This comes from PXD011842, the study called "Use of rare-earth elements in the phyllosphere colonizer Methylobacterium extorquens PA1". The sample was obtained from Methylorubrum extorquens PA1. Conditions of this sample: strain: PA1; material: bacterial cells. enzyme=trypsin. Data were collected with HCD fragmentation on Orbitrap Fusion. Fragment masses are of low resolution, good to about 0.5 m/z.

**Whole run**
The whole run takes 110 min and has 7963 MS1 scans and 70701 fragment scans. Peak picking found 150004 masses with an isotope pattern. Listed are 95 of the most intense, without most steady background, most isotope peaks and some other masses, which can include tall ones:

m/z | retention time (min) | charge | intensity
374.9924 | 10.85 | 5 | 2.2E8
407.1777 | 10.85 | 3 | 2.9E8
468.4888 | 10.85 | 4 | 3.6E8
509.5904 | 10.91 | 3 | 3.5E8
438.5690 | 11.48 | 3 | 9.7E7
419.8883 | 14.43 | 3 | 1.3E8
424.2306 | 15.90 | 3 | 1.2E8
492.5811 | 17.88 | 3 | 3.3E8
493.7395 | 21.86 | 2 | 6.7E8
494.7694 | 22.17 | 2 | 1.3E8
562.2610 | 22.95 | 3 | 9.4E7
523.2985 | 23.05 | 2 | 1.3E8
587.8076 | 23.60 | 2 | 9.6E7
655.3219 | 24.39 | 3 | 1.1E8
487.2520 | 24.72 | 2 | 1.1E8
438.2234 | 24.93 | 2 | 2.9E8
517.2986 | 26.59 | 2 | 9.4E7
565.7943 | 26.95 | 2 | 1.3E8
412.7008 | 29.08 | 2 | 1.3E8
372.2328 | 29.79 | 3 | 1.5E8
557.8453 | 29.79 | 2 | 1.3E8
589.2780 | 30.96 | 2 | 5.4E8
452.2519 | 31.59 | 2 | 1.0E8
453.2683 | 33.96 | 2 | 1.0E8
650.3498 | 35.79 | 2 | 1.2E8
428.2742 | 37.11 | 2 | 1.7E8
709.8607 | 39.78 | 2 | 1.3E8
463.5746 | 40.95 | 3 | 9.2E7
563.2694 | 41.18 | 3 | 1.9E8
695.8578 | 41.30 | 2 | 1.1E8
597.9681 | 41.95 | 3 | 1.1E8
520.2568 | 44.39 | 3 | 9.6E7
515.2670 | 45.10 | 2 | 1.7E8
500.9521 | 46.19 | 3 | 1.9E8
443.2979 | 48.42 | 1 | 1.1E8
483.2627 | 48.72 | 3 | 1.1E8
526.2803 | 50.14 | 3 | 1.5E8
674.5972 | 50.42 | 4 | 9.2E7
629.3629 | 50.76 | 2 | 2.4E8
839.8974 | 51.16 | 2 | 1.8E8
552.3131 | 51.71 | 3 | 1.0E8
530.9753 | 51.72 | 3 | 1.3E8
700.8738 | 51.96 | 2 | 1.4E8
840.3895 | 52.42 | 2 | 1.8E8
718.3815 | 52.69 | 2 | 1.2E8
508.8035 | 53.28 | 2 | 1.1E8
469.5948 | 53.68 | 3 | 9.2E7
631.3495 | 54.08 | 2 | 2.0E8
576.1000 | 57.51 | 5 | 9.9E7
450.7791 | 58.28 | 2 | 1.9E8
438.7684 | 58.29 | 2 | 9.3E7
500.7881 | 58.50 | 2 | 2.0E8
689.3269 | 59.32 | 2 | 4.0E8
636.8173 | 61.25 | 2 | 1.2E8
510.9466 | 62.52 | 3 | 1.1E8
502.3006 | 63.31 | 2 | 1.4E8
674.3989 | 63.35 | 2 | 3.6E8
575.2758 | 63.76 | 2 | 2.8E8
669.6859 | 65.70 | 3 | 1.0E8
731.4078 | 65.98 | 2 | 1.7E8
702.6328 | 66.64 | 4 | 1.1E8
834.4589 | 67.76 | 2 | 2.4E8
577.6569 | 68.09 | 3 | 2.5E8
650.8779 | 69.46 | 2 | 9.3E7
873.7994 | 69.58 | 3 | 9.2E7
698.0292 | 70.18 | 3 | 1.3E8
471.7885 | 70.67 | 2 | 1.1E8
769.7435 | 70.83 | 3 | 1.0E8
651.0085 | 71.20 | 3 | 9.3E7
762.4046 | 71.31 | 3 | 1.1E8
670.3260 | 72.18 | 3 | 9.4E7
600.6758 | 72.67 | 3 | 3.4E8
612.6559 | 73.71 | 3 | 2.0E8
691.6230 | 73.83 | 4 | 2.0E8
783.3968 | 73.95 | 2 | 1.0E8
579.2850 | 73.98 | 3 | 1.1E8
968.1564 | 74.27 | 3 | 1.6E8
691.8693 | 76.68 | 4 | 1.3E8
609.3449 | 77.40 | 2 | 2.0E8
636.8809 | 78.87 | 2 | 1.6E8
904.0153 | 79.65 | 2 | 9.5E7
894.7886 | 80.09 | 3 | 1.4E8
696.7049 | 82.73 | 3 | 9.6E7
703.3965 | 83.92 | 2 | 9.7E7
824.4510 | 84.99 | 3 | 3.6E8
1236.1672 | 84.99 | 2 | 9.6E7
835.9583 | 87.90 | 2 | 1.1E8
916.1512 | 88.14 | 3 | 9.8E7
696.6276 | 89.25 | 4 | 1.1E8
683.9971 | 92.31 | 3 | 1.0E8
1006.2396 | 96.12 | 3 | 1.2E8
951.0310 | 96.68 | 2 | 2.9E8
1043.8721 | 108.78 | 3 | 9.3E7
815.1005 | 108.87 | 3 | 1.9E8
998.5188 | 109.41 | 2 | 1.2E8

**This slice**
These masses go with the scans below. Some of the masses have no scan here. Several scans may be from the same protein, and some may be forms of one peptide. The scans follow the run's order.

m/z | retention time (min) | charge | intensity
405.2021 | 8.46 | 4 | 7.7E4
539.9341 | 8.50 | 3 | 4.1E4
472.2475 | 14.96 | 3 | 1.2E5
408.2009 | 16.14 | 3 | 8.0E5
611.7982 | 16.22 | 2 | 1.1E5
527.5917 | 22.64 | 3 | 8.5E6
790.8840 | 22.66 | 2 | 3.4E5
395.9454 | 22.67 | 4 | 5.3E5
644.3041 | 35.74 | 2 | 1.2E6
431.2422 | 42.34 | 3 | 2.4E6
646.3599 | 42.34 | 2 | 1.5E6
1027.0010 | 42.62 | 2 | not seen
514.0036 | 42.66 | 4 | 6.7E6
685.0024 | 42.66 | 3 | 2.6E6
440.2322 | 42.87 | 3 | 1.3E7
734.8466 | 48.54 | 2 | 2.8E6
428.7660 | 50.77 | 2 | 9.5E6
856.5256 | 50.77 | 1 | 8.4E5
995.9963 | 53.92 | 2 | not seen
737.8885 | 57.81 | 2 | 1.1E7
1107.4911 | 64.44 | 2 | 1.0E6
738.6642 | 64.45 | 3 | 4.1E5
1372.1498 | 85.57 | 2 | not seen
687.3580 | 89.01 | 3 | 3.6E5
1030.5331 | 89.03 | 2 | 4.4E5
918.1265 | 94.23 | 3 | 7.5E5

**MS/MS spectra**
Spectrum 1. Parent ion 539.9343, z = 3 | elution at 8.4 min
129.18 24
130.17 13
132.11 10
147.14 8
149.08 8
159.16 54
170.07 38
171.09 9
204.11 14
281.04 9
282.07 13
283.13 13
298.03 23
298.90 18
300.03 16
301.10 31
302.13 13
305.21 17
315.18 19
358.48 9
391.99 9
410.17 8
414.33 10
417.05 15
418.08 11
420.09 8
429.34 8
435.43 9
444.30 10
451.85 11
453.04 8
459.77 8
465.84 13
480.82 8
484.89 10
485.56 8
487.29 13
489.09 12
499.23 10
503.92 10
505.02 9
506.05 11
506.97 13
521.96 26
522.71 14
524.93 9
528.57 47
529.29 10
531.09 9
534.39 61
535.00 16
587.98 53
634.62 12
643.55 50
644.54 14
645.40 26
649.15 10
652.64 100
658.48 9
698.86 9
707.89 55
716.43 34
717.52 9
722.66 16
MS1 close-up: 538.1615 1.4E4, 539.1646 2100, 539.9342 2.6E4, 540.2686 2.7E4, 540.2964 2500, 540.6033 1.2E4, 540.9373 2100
Likeliest peptide: WQEGGSKEAPKDASK
Chance of being right: 0.99
Protein: Cytochrome c-type biogenesis protein CcmE (ccmE, A9W2K2, Methylorubrum extorquens)
Labelled peaks: [(147.14, "y1+"), (305.21, "y3+"), (645.40, "y6+"), (531.09, "y10++"), (587.98, "y12++"), (652.64, "y13++"), (315.18, "b2+"), (444.30, "b3+"), (451.85, "b8++"), (129.18, "y1-H2O+"), (487.29, "b9++ or y9++"), (716.43, "y7+ or y14++"), (159.16, "imm W")]

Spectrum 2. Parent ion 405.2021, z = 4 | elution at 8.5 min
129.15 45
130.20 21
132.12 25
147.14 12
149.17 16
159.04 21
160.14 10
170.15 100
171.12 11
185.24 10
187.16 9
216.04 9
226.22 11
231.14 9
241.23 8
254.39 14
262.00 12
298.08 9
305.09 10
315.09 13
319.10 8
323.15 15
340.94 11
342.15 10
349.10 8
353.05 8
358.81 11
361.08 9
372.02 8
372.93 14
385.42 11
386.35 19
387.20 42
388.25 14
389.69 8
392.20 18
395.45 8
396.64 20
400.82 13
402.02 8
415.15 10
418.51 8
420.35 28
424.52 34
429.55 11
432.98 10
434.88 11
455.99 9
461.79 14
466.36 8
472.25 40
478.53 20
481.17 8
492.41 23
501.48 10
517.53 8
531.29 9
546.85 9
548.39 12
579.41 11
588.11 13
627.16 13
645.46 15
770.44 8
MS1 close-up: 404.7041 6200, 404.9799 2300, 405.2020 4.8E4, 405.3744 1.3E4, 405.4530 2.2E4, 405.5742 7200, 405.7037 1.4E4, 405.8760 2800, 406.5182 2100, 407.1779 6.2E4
The same neutral mass as scan 1, in a different charge state and at about the same time. Shared peaks include scan 1's y1+, y3+ and y12++.
Likeliest peptide: WQEGGSKEAPKDASK
Chance of being right: 0.99
Protein: Cytochrome c-type biogenesis protein CcmE (ccmE, A9W2K2, Methylorubrum extorquens)
Labelled peaks: [(147.14, "y1+"), (305.09, "y3+"), (420.35, "y4+"), (548.39, "y5+"), (358.81, "y7++"), (588.11, "y12++"), (387.20, "b7++"), (129.15, "y1-H2O+"), (645.46, "y6+ or b6+")]

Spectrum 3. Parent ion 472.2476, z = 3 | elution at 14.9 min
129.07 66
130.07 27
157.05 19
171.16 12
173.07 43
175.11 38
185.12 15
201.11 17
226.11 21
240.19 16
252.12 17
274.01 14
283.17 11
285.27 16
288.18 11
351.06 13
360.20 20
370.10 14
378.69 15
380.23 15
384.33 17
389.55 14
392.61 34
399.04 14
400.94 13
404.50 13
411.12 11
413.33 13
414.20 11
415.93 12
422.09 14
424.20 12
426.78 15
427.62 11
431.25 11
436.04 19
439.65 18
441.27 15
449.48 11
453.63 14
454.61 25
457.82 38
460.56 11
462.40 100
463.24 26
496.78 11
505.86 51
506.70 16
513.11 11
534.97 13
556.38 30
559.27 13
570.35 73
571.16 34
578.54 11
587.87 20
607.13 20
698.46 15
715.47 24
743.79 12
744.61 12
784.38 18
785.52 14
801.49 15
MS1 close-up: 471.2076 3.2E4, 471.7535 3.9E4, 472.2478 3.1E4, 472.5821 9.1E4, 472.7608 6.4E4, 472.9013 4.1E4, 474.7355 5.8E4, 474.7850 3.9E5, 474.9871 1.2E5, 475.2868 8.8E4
Likeliest peptide: DSTTSPQKPLGQR
Chance of being right: 0.99
Protein: YihY/virulence factor BrkB family protein (KEC54_04365, A0AAX3WJQ1, Methylorubrum extorquens)
Labelled peaks: [(175.11, "y1+"), (360.20, "y3+"), (570.35, "y5+"), (698.46, "y6+"), (462.40, "y8++"), (505.86, "y9++"), (556.38, "y10++"), (607.13, "y11++"), (571.16, "y5+ iso1")]

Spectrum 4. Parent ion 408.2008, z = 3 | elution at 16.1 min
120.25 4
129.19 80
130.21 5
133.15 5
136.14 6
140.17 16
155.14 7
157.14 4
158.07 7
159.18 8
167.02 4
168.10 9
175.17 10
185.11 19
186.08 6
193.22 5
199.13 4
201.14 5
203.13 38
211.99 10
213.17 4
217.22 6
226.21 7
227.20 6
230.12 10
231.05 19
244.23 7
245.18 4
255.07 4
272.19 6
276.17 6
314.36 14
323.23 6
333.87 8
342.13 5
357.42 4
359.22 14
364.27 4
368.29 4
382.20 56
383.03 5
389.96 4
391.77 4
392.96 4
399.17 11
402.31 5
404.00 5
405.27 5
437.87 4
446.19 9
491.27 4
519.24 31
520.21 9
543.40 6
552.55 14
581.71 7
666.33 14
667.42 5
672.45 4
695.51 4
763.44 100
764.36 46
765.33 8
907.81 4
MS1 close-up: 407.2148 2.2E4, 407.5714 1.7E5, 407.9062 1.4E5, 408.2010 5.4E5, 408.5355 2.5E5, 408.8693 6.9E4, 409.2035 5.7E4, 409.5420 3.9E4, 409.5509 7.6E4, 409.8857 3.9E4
Likeliest peptide: TETKPFC(cam)SPR
Chance of being right: 0.99
Protein: DNA gyrase inhibitor YacG (yacG, A9W613, Methylorubrum extorquens)
Labelled peaks: [(175.17, "y1+"), (272.19, "y2+"), (359.22, "y3+"), (519.24, "y4+"), (666.33, "y5+"), (333.87, "y5++"), (763.44, "y6+"), (382.20, "y6++"), (446.19, "y7++"), (231.05, "b2+"), (157.14, "y1-H2O+"), (158.07, "y1-NH3+"), (203.13, "a2+"), (520.21, "y4+ iso1"), (667.42, "y5+ iso1"), (764.36, "y6+ iso1")]

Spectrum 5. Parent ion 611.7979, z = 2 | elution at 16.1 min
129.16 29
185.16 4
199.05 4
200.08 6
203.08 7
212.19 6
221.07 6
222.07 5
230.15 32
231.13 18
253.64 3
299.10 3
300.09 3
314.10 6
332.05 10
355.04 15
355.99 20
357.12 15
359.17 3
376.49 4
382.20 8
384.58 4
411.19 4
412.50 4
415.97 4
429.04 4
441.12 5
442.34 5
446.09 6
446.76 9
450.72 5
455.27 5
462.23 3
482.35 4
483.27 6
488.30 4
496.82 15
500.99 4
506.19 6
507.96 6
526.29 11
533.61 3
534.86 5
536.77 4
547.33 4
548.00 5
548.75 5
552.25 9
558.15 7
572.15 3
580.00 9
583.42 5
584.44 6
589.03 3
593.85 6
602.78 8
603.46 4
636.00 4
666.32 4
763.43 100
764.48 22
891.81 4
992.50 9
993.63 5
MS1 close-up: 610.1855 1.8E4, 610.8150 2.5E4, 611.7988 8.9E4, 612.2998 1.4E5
The same neutral mass as scan 4, in a different charge state and at about the same time. Shared peaks include scan 4's y3+, y5+ and y6+.
Likeliest peptide: TETKPFC(cam)SPR
Chance of being right: 0.98
Protein: DNA gyrase inhibitor YacG (yacG, A9W613, Methylorubrum extorquens)
Labelled peaks: [(359.17, "y3+"), (666.32, "y5+"), (763.43, "y6+"), (992.50, "y8+"), (496.82, "y8++"), (332.05, "b3+"), (552.25, "y9-H2O++"), (314.10, "b3-H2O+"), (442.34, "b4-H2O+"), (203.08, "a2+"), (764.48, "y6+ iso1"), (993.63, "y8+ iso1")]

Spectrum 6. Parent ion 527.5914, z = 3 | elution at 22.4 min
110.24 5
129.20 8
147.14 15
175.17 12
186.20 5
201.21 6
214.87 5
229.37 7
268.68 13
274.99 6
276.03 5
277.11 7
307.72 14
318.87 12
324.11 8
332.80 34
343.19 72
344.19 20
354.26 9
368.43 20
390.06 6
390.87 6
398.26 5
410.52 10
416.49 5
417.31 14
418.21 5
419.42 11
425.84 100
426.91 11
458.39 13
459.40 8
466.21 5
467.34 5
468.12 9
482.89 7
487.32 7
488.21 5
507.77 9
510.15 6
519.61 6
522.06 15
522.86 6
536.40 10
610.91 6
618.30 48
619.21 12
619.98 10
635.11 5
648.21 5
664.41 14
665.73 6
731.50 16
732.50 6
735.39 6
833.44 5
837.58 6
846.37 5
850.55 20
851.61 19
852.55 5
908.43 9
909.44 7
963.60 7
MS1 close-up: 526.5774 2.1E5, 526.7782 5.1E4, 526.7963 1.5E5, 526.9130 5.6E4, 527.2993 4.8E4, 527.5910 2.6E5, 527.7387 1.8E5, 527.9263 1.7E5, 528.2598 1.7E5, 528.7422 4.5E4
Likeliest peptide: HRLEQADIC(cam)DPAR
Chance of being right: 0.99
Protein: dTDP-glucose 4,6-dehydratase (rffG, A0A2N9ARY7, Methylorubrum extorquens)
Labelled peaks: [(175.17, "y1+"), (343.19, "y3+"), (458.39, "y4+"), (618.30, "y5+"), (731.50, "y6+"), (846.37, "y7+"), (536.40, "b4+"), (268.68, "b4++"), (664.41, "b5+"), (332.80, "b5++"), (735.39, "b6+"), (368.43, "b6++"), (850.55, "b7+"), (425.84, "b7++"), (963.60, "b8+"), (833.44, "b7-NH3+"), (522.06, "precursor-H2O+++"), (619.21, "y5+ iso1"), (732.50, "y6+ iso1")]

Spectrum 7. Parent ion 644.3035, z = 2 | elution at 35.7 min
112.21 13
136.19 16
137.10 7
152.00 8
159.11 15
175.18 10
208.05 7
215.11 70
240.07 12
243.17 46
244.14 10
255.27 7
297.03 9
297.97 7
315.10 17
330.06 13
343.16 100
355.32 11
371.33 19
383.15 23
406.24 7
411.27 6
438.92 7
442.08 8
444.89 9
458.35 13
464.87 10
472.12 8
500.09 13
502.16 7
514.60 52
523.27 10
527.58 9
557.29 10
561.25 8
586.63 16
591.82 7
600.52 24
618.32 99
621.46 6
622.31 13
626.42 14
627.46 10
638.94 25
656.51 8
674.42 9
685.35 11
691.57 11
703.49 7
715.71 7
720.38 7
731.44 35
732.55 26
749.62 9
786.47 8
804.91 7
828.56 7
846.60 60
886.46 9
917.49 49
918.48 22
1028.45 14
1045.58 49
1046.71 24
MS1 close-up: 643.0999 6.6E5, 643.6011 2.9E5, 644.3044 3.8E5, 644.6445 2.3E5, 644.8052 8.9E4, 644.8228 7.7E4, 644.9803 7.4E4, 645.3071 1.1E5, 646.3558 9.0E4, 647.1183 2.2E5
Relative to scan 6, the neutral mass is about 293.16 Da lighter. Shared peaks include that scan's y1+, y4+, y5+, y6+ and y7+. Shifted by that mass: that scan's b4+ to 243.17 (b2+ here), b5+ to 371.33 (b3+ here), b7+ to 557.29 (b5+ here).
Likeliest peptide: LEQADIC(cam)DPAR
Chance of being right: 0.99
Protein: dTDP-glucose 4,6-dehydratase (rffG, A0A2N9ARY7, Methylorubrum extorquens)
Labelled peaks: [(175.18, "y1+"), (458.35, "y4+"), (618.32, "y5+"), (731.44, "y6+"), (846.60, "y7+"), (917.49, "y8+"), (1045.58, "y9+"), (523.27, "y9++"), (243.17, "b2+"), (371.33, "b3+"), (557.29, "b5+"), (828.56, "y7-H2O+"), (215.11, "a2+"), (343.16, "y3+ or a3+"), (918.48, "y8+ iso1"), (1046.71, "y9+ iso1")]

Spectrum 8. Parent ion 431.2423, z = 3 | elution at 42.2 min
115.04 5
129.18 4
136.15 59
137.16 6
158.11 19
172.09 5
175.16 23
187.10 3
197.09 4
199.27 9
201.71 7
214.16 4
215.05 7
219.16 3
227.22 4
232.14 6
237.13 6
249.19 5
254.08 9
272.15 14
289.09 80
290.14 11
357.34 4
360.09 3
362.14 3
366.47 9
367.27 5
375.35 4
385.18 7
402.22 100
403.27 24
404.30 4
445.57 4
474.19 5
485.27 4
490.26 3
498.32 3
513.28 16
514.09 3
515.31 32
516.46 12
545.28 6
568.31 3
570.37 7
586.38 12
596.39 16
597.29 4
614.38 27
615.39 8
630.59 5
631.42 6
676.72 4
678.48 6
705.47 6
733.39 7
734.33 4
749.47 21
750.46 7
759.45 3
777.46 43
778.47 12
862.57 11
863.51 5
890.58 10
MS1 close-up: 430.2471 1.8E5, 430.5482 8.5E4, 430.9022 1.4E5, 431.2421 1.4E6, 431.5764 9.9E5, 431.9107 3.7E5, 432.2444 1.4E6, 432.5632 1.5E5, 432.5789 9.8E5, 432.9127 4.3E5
Likeliest peptide: GRLGETYLLGGR
Chance of being right: 0.99
Protein: dTDP-glucose 4,6-dehydratase (rffG, A0A2N9ARY7, Methylorubrum extorquens)
Labelled peaks: [(175.16, "y1+"), (232.14, "y2+"), (289.09, "y3+"), (402.22, "y4+"), (515.31, "y5+"), (678.48, "y6+"), (513.28, "b5+"), (614.38, "b6+"), (777.46, "b7+"), (890.58, "b8+"), (158.11, "y1-NH3+"), (272.15, "y3-NH3+"), (498.32, "y5-NH3+"), (197.09, "b2-NH3+"), (596.39, "b6-H2O+"), (759.45, "b7-H2O+"), (586.38, "a6+"), (136.15, "imm Y"), (403.27, "y4+ iso1"), (514.09, "b5+ iso1"), (516.46, "y5+ iso1"), (615.39, "b6+ iso1"), (778.47, "b7+ iso1")]

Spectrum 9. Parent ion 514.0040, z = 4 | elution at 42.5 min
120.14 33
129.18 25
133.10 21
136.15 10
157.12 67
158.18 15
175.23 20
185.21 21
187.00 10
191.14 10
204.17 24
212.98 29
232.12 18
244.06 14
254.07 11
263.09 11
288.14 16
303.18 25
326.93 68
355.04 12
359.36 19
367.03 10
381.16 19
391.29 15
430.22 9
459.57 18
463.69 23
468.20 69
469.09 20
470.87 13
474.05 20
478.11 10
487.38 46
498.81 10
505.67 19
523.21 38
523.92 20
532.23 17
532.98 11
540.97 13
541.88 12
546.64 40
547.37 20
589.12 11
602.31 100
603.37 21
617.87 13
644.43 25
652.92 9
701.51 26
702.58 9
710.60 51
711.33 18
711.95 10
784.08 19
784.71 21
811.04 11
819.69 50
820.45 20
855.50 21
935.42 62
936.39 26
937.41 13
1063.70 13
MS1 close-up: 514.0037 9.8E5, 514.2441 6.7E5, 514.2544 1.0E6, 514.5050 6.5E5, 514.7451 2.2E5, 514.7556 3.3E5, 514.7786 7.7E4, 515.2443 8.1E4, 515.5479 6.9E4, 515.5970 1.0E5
Likeliest peptide: ALC(cam)AAFDQLKPENGPHER
Chance of being right: 0.99
Protein: dTDP-glucose 4,6-dehydratase (rffG, A0A2N9ARY7, Methylorubrum extorquens)
Labelled peaks: [(175.23, "y1+"), (935.42, "y8+"), (1063.70, "y9+"), (532.23, "y9++"), (589.12, "y10++"), (652.92, "y11++"), (710.60, "y12++"), (784.08, "y13++"), (523.21, "y13+++"), (819.69, "y14++"), (546.64, "y14+++"), (185.21, "b2+"), (487.38, "b5+"), (157.12, "a2+ or y1-H2O+"), (468.20, "y8++ or y12-H2O+++"), (120.14, "imm F"), (936.39, "y8+ iso1")]

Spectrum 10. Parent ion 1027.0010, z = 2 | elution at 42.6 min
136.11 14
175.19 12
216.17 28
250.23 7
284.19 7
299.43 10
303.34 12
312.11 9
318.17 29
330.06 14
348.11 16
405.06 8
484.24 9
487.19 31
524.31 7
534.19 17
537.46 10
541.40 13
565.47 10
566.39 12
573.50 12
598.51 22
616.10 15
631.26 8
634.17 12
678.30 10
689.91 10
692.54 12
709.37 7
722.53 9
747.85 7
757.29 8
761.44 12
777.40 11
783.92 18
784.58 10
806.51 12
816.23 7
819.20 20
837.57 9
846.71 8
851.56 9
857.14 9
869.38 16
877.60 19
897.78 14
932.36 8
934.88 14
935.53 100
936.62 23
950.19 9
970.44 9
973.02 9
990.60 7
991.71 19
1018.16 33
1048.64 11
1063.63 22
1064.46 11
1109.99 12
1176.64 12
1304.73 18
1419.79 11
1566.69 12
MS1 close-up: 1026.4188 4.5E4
Same neutral mass as scan 9, in a different charge state and at about the same time. The peaks in common include scan 9's b5+, y1+, y8+, y9+ and y13++.
Likeliest peptide: ALC(cam)AAFDQLKPENGPHER
Chance of being right: 0.99
Protein: dTDP-glucose 4,6-dehydratase (rffG, A0A2N9ARY7, Methylorubrum extorquens)
Labelled peaks: [(175.19, "y1+"), (709.37, "y6+"), (935.53, "y8+"), (1063.63, "y9+"), (1176.64, "y10+"), (1304.73, "y11+"), (1419.79, "y12+"), (1566.69, "y13+"), (783.92, "y13++"), (991.71, "y17++"), (487.19, "b5+"), (877.60, "b8+"), (990.60, "b9+"), (1018.16, "precursor-H2O++"), (936.62, "y8+ iso1"), (1064.46, "y9+ iso1")]

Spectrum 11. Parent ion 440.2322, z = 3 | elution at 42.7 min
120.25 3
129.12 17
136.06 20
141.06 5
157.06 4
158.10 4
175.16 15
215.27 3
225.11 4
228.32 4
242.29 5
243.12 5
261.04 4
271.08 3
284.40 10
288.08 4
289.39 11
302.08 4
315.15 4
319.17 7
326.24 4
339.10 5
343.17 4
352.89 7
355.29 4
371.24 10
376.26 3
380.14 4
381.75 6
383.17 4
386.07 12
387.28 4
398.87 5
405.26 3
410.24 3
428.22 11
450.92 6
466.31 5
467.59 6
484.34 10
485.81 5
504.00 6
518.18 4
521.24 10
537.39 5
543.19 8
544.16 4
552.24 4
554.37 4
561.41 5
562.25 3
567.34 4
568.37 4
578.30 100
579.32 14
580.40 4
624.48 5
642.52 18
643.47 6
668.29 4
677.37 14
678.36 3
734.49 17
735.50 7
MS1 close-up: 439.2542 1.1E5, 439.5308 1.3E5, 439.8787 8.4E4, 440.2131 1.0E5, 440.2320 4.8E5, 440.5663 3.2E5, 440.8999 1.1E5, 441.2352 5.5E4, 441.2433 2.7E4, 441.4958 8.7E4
Likeliest peptide: RLWSVREC(cam)GR
Chance of being right: 0.55
Protein: Uncharacterized protein (KEC54_10745, A0AAX3WN92, Methylorubrum extorquens), if the peptide is right
Labelled peaks: [(175.16, "y1+"), (521.24, "y4+"), (677.37, "y5+"), (543.19, "b4+"), (642.52, "b5+"), (158.10, "y1-NH3+"), (129.12, "a1+"), (428.22, "a3+"), (544.16, "b4+ iso1"), (643.47, "b5+ iso1"), (678.36, "y5+ iso1")]

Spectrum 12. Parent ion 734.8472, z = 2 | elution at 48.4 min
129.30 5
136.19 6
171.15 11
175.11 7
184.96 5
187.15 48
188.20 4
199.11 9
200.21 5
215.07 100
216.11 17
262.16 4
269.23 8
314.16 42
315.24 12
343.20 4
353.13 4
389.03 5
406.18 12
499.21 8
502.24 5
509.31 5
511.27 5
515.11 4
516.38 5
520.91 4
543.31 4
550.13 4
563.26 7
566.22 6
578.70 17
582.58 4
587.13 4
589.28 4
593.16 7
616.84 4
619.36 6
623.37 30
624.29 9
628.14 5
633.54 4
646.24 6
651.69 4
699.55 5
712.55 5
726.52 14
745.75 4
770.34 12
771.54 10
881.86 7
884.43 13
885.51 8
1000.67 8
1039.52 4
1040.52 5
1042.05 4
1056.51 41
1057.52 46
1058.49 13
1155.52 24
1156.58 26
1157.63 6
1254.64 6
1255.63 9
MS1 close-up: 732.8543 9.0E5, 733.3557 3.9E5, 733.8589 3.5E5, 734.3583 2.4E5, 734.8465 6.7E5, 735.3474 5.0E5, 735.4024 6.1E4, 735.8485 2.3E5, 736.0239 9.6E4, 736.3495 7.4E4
Likeliest peptide: TLVVGDNFGC(cam)GSSR
Chance of being right: 0.99
Protein: 3-isopropylmalate dehydratase small subunit (leuD, A9VZG4, Methylorubrum extorquens)
Labelled peaks: [(175.11, "y1+"), (262.16, "y2+"), (406.18, "y4+"), (566.22, "y5+"), (623.37, "y6+"), (770.34, "y7+"), (884.43, "y8+"), (1056.51, "y10+"), (1155.52, "y11+"), (578.70, "y11++"), (1254.64, "y12+"), (215.07, "b2+"), (314.16, "b3+"), (699.55, "b7+"), (1039.52, "y10-NH3+"), (187.15, "a2+"), (624.29, "y6+ iso1")]

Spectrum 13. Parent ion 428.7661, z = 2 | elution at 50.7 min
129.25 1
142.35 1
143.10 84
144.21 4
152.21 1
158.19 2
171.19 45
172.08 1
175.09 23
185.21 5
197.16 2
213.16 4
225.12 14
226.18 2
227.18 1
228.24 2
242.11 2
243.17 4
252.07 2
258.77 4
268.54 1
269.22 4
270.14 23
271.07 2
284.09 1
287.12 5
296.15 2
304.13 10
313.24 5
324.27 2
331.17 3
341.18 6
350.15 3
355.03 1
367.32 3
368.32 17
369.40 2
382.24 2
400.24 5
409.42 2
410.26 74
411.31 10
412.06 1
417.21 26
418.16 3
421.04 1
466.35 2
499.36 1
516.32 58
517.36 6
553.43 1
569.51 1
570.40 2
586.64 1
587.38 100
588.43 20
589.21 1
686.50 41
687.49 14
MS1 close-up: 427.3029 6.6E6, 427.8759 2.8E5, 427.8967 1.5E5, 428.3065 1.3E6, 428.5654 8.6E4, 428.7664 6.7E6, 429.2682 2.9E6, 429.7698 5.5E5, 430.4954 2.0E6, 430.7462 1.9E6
Likeliest peptide: GLVAVLER
Chance of being right: 0.99
Protein: dTDP-glucose 4,6-dehydratase (rffG, A0A2N9ARY7, Methylorubrum extorquens)
Labelled peaks: [(175.09, "y1+"), (304.13, "y2+"), (417.21, "y3+"), (516.32, "y4+"), (258.77, "y4++"), (587.38, "y5+"), (686.50, "y6+"), (171.19, "b2+"), (270.14, "b3+"), (341.18, "b4+"), (287.12, "y2-NH3+"), (143.10, "a2+"), (313.24, "a4+"), (418.16, "y3+ iso1"), (517.36, "y4+ iso1"), (588.43, "y5+ iso1"), (687.49, "y6+ iso1")]

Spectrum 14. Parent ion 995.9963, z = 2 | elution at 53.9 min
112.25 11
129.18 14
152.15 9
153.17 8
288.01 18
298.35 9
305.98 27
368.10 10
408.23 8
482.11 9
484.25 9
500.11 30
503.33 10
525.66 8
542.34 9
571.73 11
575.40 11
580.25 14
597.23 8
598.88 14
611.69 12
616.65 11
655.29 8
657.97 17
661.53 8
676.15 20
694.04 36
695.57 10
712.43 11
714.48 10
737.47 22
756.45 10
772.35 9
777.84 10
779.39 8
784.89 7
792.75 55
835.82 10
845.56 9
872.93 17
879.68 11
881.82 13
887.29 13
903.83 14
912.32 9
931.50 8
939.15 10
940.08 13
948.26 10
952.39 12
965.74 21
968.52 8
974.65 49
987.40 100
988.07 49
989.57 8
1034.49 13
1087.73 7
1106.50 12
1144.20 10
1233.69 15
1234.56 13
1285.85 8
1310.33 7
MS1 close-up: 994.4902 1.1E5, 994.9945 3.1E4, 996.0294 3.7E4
Likeliest peptide: no confident match

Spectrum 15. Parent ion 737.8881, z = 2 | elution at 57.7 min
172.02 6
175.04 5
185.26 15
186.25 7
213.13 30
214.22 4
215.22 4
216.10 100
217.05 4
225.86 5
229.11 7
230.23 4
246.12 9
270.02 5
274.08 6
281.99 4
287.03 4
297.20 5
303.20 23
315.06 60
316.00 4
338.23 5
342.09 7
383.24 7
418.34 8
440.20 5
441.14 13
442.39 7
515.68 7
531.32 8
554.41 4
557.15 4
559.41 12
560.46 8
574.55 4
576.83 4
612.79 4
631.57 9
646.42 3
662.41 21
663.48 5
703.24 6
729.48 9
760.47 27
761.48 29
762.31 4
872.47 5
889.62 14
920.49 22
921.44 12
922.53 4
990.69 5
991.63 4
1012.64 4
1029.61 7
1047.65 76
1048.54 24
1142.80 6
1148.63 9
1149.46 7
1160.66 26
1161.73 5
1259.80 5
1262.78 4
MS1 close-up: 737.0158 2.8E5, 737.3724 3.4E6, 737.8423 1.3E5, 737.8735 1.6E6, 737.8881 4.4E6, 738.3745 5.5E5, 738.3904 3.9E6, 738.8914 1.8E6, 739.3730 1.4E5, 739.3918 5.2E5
Likeliest peptide: TNVIGTQVMLDGAR
Chance of being right: 0.99
Protein: dTDP-glucose 4,6-dehydratase (rffG, A0A2N9ARY7, Methylorubrum extorquens)
Labelled peaks: [(175.04, "y1+"), (246.12, "y2+"), (303.20, "y3+"), (418.34, "y4+"), (531.32, "y5+"), (662.41, "y6+"), (761.48, "y7+"), (889.62, "y8+"), (990.69, "y9+"), (1047.65, "y10+"), (1160.66, "y11+"), (1259.80, "y12+"), (216.10, "b2+"), (315.06, "b3+"), (229.11, "y2-NH3+"), (872.47, "y8-NH3+"), (297.20, "b3-H2O+"), (663.48, "y6+ iso1"), (762.31, "y7+ iso1"), (991.63, "y9+ iso1"), (1048.54, "y10+ iso1"), (1161.73, "y11+ iso1")]

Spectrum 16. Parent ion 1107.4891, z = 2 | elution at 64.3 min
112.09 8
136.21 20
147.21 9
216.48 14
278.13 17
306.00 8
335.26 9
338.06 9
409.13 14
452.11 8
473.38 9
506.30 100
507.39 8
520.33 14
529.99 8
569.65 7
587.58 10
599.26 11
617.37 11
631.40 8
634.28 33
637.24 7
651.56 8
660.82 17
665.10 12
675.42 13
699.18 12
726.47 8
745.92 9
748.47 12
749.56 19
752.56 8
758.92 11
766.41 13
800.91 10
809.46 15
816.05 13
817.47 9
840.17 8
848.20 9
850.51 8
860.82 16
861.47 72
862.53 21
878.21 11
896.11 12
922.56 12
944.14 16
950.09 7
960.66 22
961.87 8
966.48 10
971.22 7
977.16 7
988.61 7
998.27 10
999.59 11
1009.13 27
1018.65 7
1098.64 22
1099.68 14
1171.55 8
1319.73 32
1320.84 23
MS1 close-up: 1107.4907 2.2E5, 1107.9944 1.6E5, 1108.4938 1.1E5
Likeliest peptide: YNDDGSENPDFVLNQPAYR
Chance of being right: 0.99
Protein: 3-isopropylmalate dehydratase small subunit (leuD, A9VZG4, Methylorubrum extorquens)
Labelled peaks: [(338.06, "y2+"), (409.13, "y3+"), (506.30, "y4+"), (634.28, "y5+"), (748.47, "y6+"), (861.47, "y7+"), (960.66, "y8+"), (1319.73, "y11+"), (660.82, "y11++"), (278.13, "b2+"), (617.37, "y5-NH3+"), (651.56, "y11-H2O++"), (878.21, "b8-NH3+"), (1098.64, "precursor-H2O++"), (507.39, "y4+ iso1"), (862.53, "y7+ iso1"), (1320.84, "y11+ iso1")]

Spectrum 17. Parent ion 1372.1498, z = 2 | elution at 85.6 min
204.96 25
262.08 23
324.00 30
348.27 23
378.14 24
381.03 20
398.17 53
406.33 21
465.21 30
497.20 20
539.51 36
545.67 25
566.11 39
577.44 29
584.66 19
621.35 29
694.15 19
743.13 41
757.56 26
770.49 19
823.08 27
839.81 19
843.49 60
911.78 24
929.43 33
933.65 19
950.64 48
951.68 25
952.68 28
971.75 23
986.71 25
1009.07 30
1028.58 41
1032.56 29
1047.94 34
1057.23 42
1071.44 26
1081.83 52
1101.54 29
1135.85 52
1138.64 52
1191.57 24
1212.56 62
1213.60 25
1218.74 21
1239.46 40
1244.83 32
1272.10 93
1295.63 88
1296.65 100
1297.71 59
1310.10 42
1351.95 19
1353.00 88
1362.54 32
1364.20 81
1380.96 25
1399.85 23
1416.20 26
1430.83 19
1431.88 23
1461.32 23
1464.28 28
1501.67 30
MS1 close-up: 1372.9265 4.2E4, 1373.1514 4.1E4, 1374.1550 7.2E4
Likeliest peptide: FLHVSTDEVYGSLPPDAFFTEESR
Chance of being right: 0.90
Protein: dTDP-glucose 4,6-dehydratase (rffG, A0A2N9ARY7, Methylorubrum extorquens)
Labelled peaks: [(262.08, "y2+"), (621.35, "y5+"), (986.71, "y8+"), (1101.54, "y9+"), (1295.63, "y11+"), (398.17, "b3+"), (497.20, "b4+"), (929.43, "b8+"), (1028.58, "b9+"), (1191.57, "b10+"), (1430.83, "b13-H2O+")]

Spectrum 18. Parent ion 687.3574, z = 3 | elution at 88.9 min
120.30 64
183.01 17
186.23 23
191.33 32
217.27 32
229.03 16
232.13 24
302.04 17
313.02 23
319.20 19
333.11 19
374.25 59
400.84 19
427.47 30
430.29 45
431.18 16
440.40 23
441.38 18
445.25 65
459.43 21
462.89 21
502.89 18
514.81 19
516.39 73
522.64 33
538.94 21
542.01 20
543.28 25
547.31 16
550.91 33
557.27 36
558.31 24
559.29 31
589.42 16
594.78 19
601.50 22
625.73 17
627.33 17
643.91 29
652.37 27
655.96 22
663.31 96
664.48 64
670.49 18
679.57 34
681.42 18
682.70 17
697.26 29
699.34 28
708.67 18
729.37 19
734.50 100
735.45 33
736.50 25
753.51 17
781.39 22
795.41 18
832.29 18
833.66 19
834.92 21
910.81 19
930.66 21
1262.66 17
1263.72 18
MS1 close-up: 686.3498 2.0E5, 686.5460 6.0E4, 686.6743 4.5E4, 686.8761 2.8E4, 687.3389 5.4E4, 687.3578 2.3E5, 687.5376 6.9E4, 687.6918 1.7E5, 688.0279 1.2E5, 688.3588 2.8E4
Likeliest peptide: LDEAGALQPFGQVAFAAAAGR
Chance of being right: 0.99
Protein: Multicopper oxidase family protein (KEC54_13540, A0AAX3WLU2, Methylorubrum extorquens)
Labelled peaks: [(232.13, "y2+"), (374.25, "y4+"), (445.25, "y5+"), (516.39, "y6+"), (663.31, "y7+"), (734.50, "y8+"), (1262.66, "y13+"), (229.03, "b2+"), (557.27, "b6+"), (670.49, "b7+"), (699.34, "b14++"), (652.37, "b7-H2O+"), (781.39, "b8-NH3+"), (834.92, "b17-H2O++"), (681.42, "precursor-H2O+++"), (735.45, "y8+ iso1")]

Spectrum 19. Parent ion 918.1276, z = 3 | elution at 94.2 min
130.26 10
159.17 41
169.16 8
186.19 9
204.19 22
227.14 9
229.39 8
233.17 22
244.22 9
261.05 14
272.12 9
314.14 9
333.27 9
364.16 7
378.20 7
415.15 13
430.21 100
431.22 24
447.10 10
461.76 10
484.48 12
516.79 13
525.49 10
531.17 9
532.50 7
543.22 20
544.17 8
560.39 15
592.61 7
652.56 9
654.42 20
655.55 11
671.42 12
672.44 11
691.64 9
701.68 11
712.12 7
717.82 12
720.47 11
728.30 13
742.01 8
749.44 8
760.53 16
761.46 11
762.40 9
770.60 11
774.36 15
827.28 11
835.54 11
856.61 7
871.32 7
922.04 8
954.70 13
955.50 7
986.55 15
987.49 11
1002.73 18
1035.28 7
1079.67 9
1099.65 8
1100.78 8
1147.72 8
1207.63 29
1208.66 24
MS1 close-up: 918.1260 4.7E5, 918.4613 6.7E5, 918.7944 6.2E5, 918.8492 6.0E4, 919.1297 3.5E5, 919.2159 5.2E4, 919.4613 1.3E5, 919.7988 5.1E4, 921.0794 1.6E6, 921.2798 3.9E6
Likeliest peptide: LLHQLDDGWEPYWLDTVQIPEGK
Chance of being right: 0.99
Protein: Multicopper oxidase family protein (KEC54_13540, A0AAX3WLU2, Methylorubrum extorquens)
Labelled peaks: [(204.19, "y2+"), (333.27, "y3+"), (430.21, "y4+"), (543.22, "y5+"), (671.42, "y6+"), (770.60, "y7+"), (986.55, "y9+"), (1099.65, "y10+"), (227.14, "b2+"), (364.16, "b3+"), (720.47, "b6+"), (835.54, "b7+"), (1207.63, "b10+"), (827.28, "b13++"), (186.19, "y2-H2O+"), (654.42, "y6-NH3+"), (922.04, "y15-H2O++"), (159.17, "imm W"), (431.22, "y4+ iso1"), (544.17, "y5+ iso1"), (655.55, "y6-NH3+ iso1"), (987.49, "y9+ iso1"), (1208.66, "b10+ iso1")]

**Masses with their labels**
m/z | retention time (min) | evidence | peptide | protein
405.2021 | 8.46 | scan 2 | WQEGGSKEAPKDASK | ccmE
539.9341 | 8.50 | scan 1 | WQEGGSKEAPKDASK | ccmE
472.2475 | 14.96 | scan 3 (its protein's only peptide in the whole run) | DSTTSPQKPLGQR | YihY/virulence factor BrkB family protein (A0AAX3WJQ1) (rests on one peptide)
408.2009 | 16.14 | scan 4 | TETKPFC(cam)SPR | yacG
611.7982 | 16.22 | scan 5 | TETKPFC(cam)SPR | yacG
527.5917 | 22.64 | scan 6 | HRLEQADIC(cam)DPAR | rffG
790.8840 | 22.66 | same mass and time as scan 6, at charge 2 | HRLEQADIC(cam)DPAR | rffG
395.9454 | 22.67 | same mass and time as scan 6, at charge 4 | HRLEQADIC(cam)DPAR | rffG
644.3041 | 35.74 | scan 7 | LEQADIC(cam)DPAR | rffG
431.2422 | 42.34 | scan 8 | GRLGETYLLGGR | rffG
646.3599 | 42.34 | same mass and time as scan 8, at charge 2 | GRLGETYLLGGR | rffG
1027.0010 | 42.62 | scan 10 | ALC(cam)AAFDQLKPENGPHER | rffG
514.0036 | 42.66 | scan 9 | ALC(cam)AAFDQLKPENGPHER | rffG
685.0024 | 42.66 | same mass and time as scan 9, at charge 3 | ALC(cam)AAFDQLKPENGPHER | rffG
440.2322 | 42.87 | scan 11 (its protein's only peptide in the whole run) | RLWSVREC(cam)GR (uncertain) | Uncharacterized protein (A0AAX3WN92), if the peptide is right (rests on one peptide)
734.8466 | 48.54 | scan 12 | TLVVGDNFGC(cam)GSSR | leuD
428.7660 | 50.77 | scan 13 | GLVAVLER | rffG
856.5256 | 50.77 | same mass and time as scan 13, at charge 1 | GLVAVLER | rffG
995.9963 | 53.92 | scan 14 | unknown | -
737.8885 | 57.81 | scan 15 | TNVIGTQVMLDGAR | rffG
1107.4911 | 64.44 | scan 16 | YNDDGSENPDFVLNQPAYR | leuD
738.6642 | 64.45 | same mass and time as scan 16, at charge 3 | YNDDGSENPDFVLNQPAYR | leuD
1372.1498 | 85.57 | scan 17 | FLHVSTDEVYGSLPPDAFFTEESR | rffG
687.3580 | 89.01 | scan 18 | LDEAGALQPFGQVAFAAAAGR | Multicopper oxidase family protein (A0AAX3WLU2)
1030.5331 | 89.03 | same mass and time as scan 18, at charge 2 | LDEAGALQPFGQVAFAAAAGR | Multicopper oxidase family protein (A0AAX3WLU2)
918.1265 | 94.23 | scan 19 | LLHQLDDGWEPYWLDTVQIPEGK | Multicopper oxidase family protein (A0AAX3WLU2)

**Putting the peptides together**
- Scans 6, 7, 8, 9, 10, 13, 15 and 17: 7 peptides of dTDP-glucose 4,6-dehydratase (rffG, A0A2N9ARY7, Methylorubrum extorquens). These scans cover residues 52-64, 99-112, 128-151, 233-252 and 263-280 of its 352 residues.
- Scans 12 and 16: 2 peptides of 3-isopropylmalate dehydratase small subunit (leuD, A9VZG4, Methylorubrum extorquens). These scans cover residues 48-66 and 70-83 of its 201 residues.
- Scans 18 and 19: 2 peptides of Multicopper oxidase family protein (KEC54_13540, A0AAX3WLU2, Methylorubrum extorquens). These scans cover residues 188-208 and 422-444 of its 479 residues.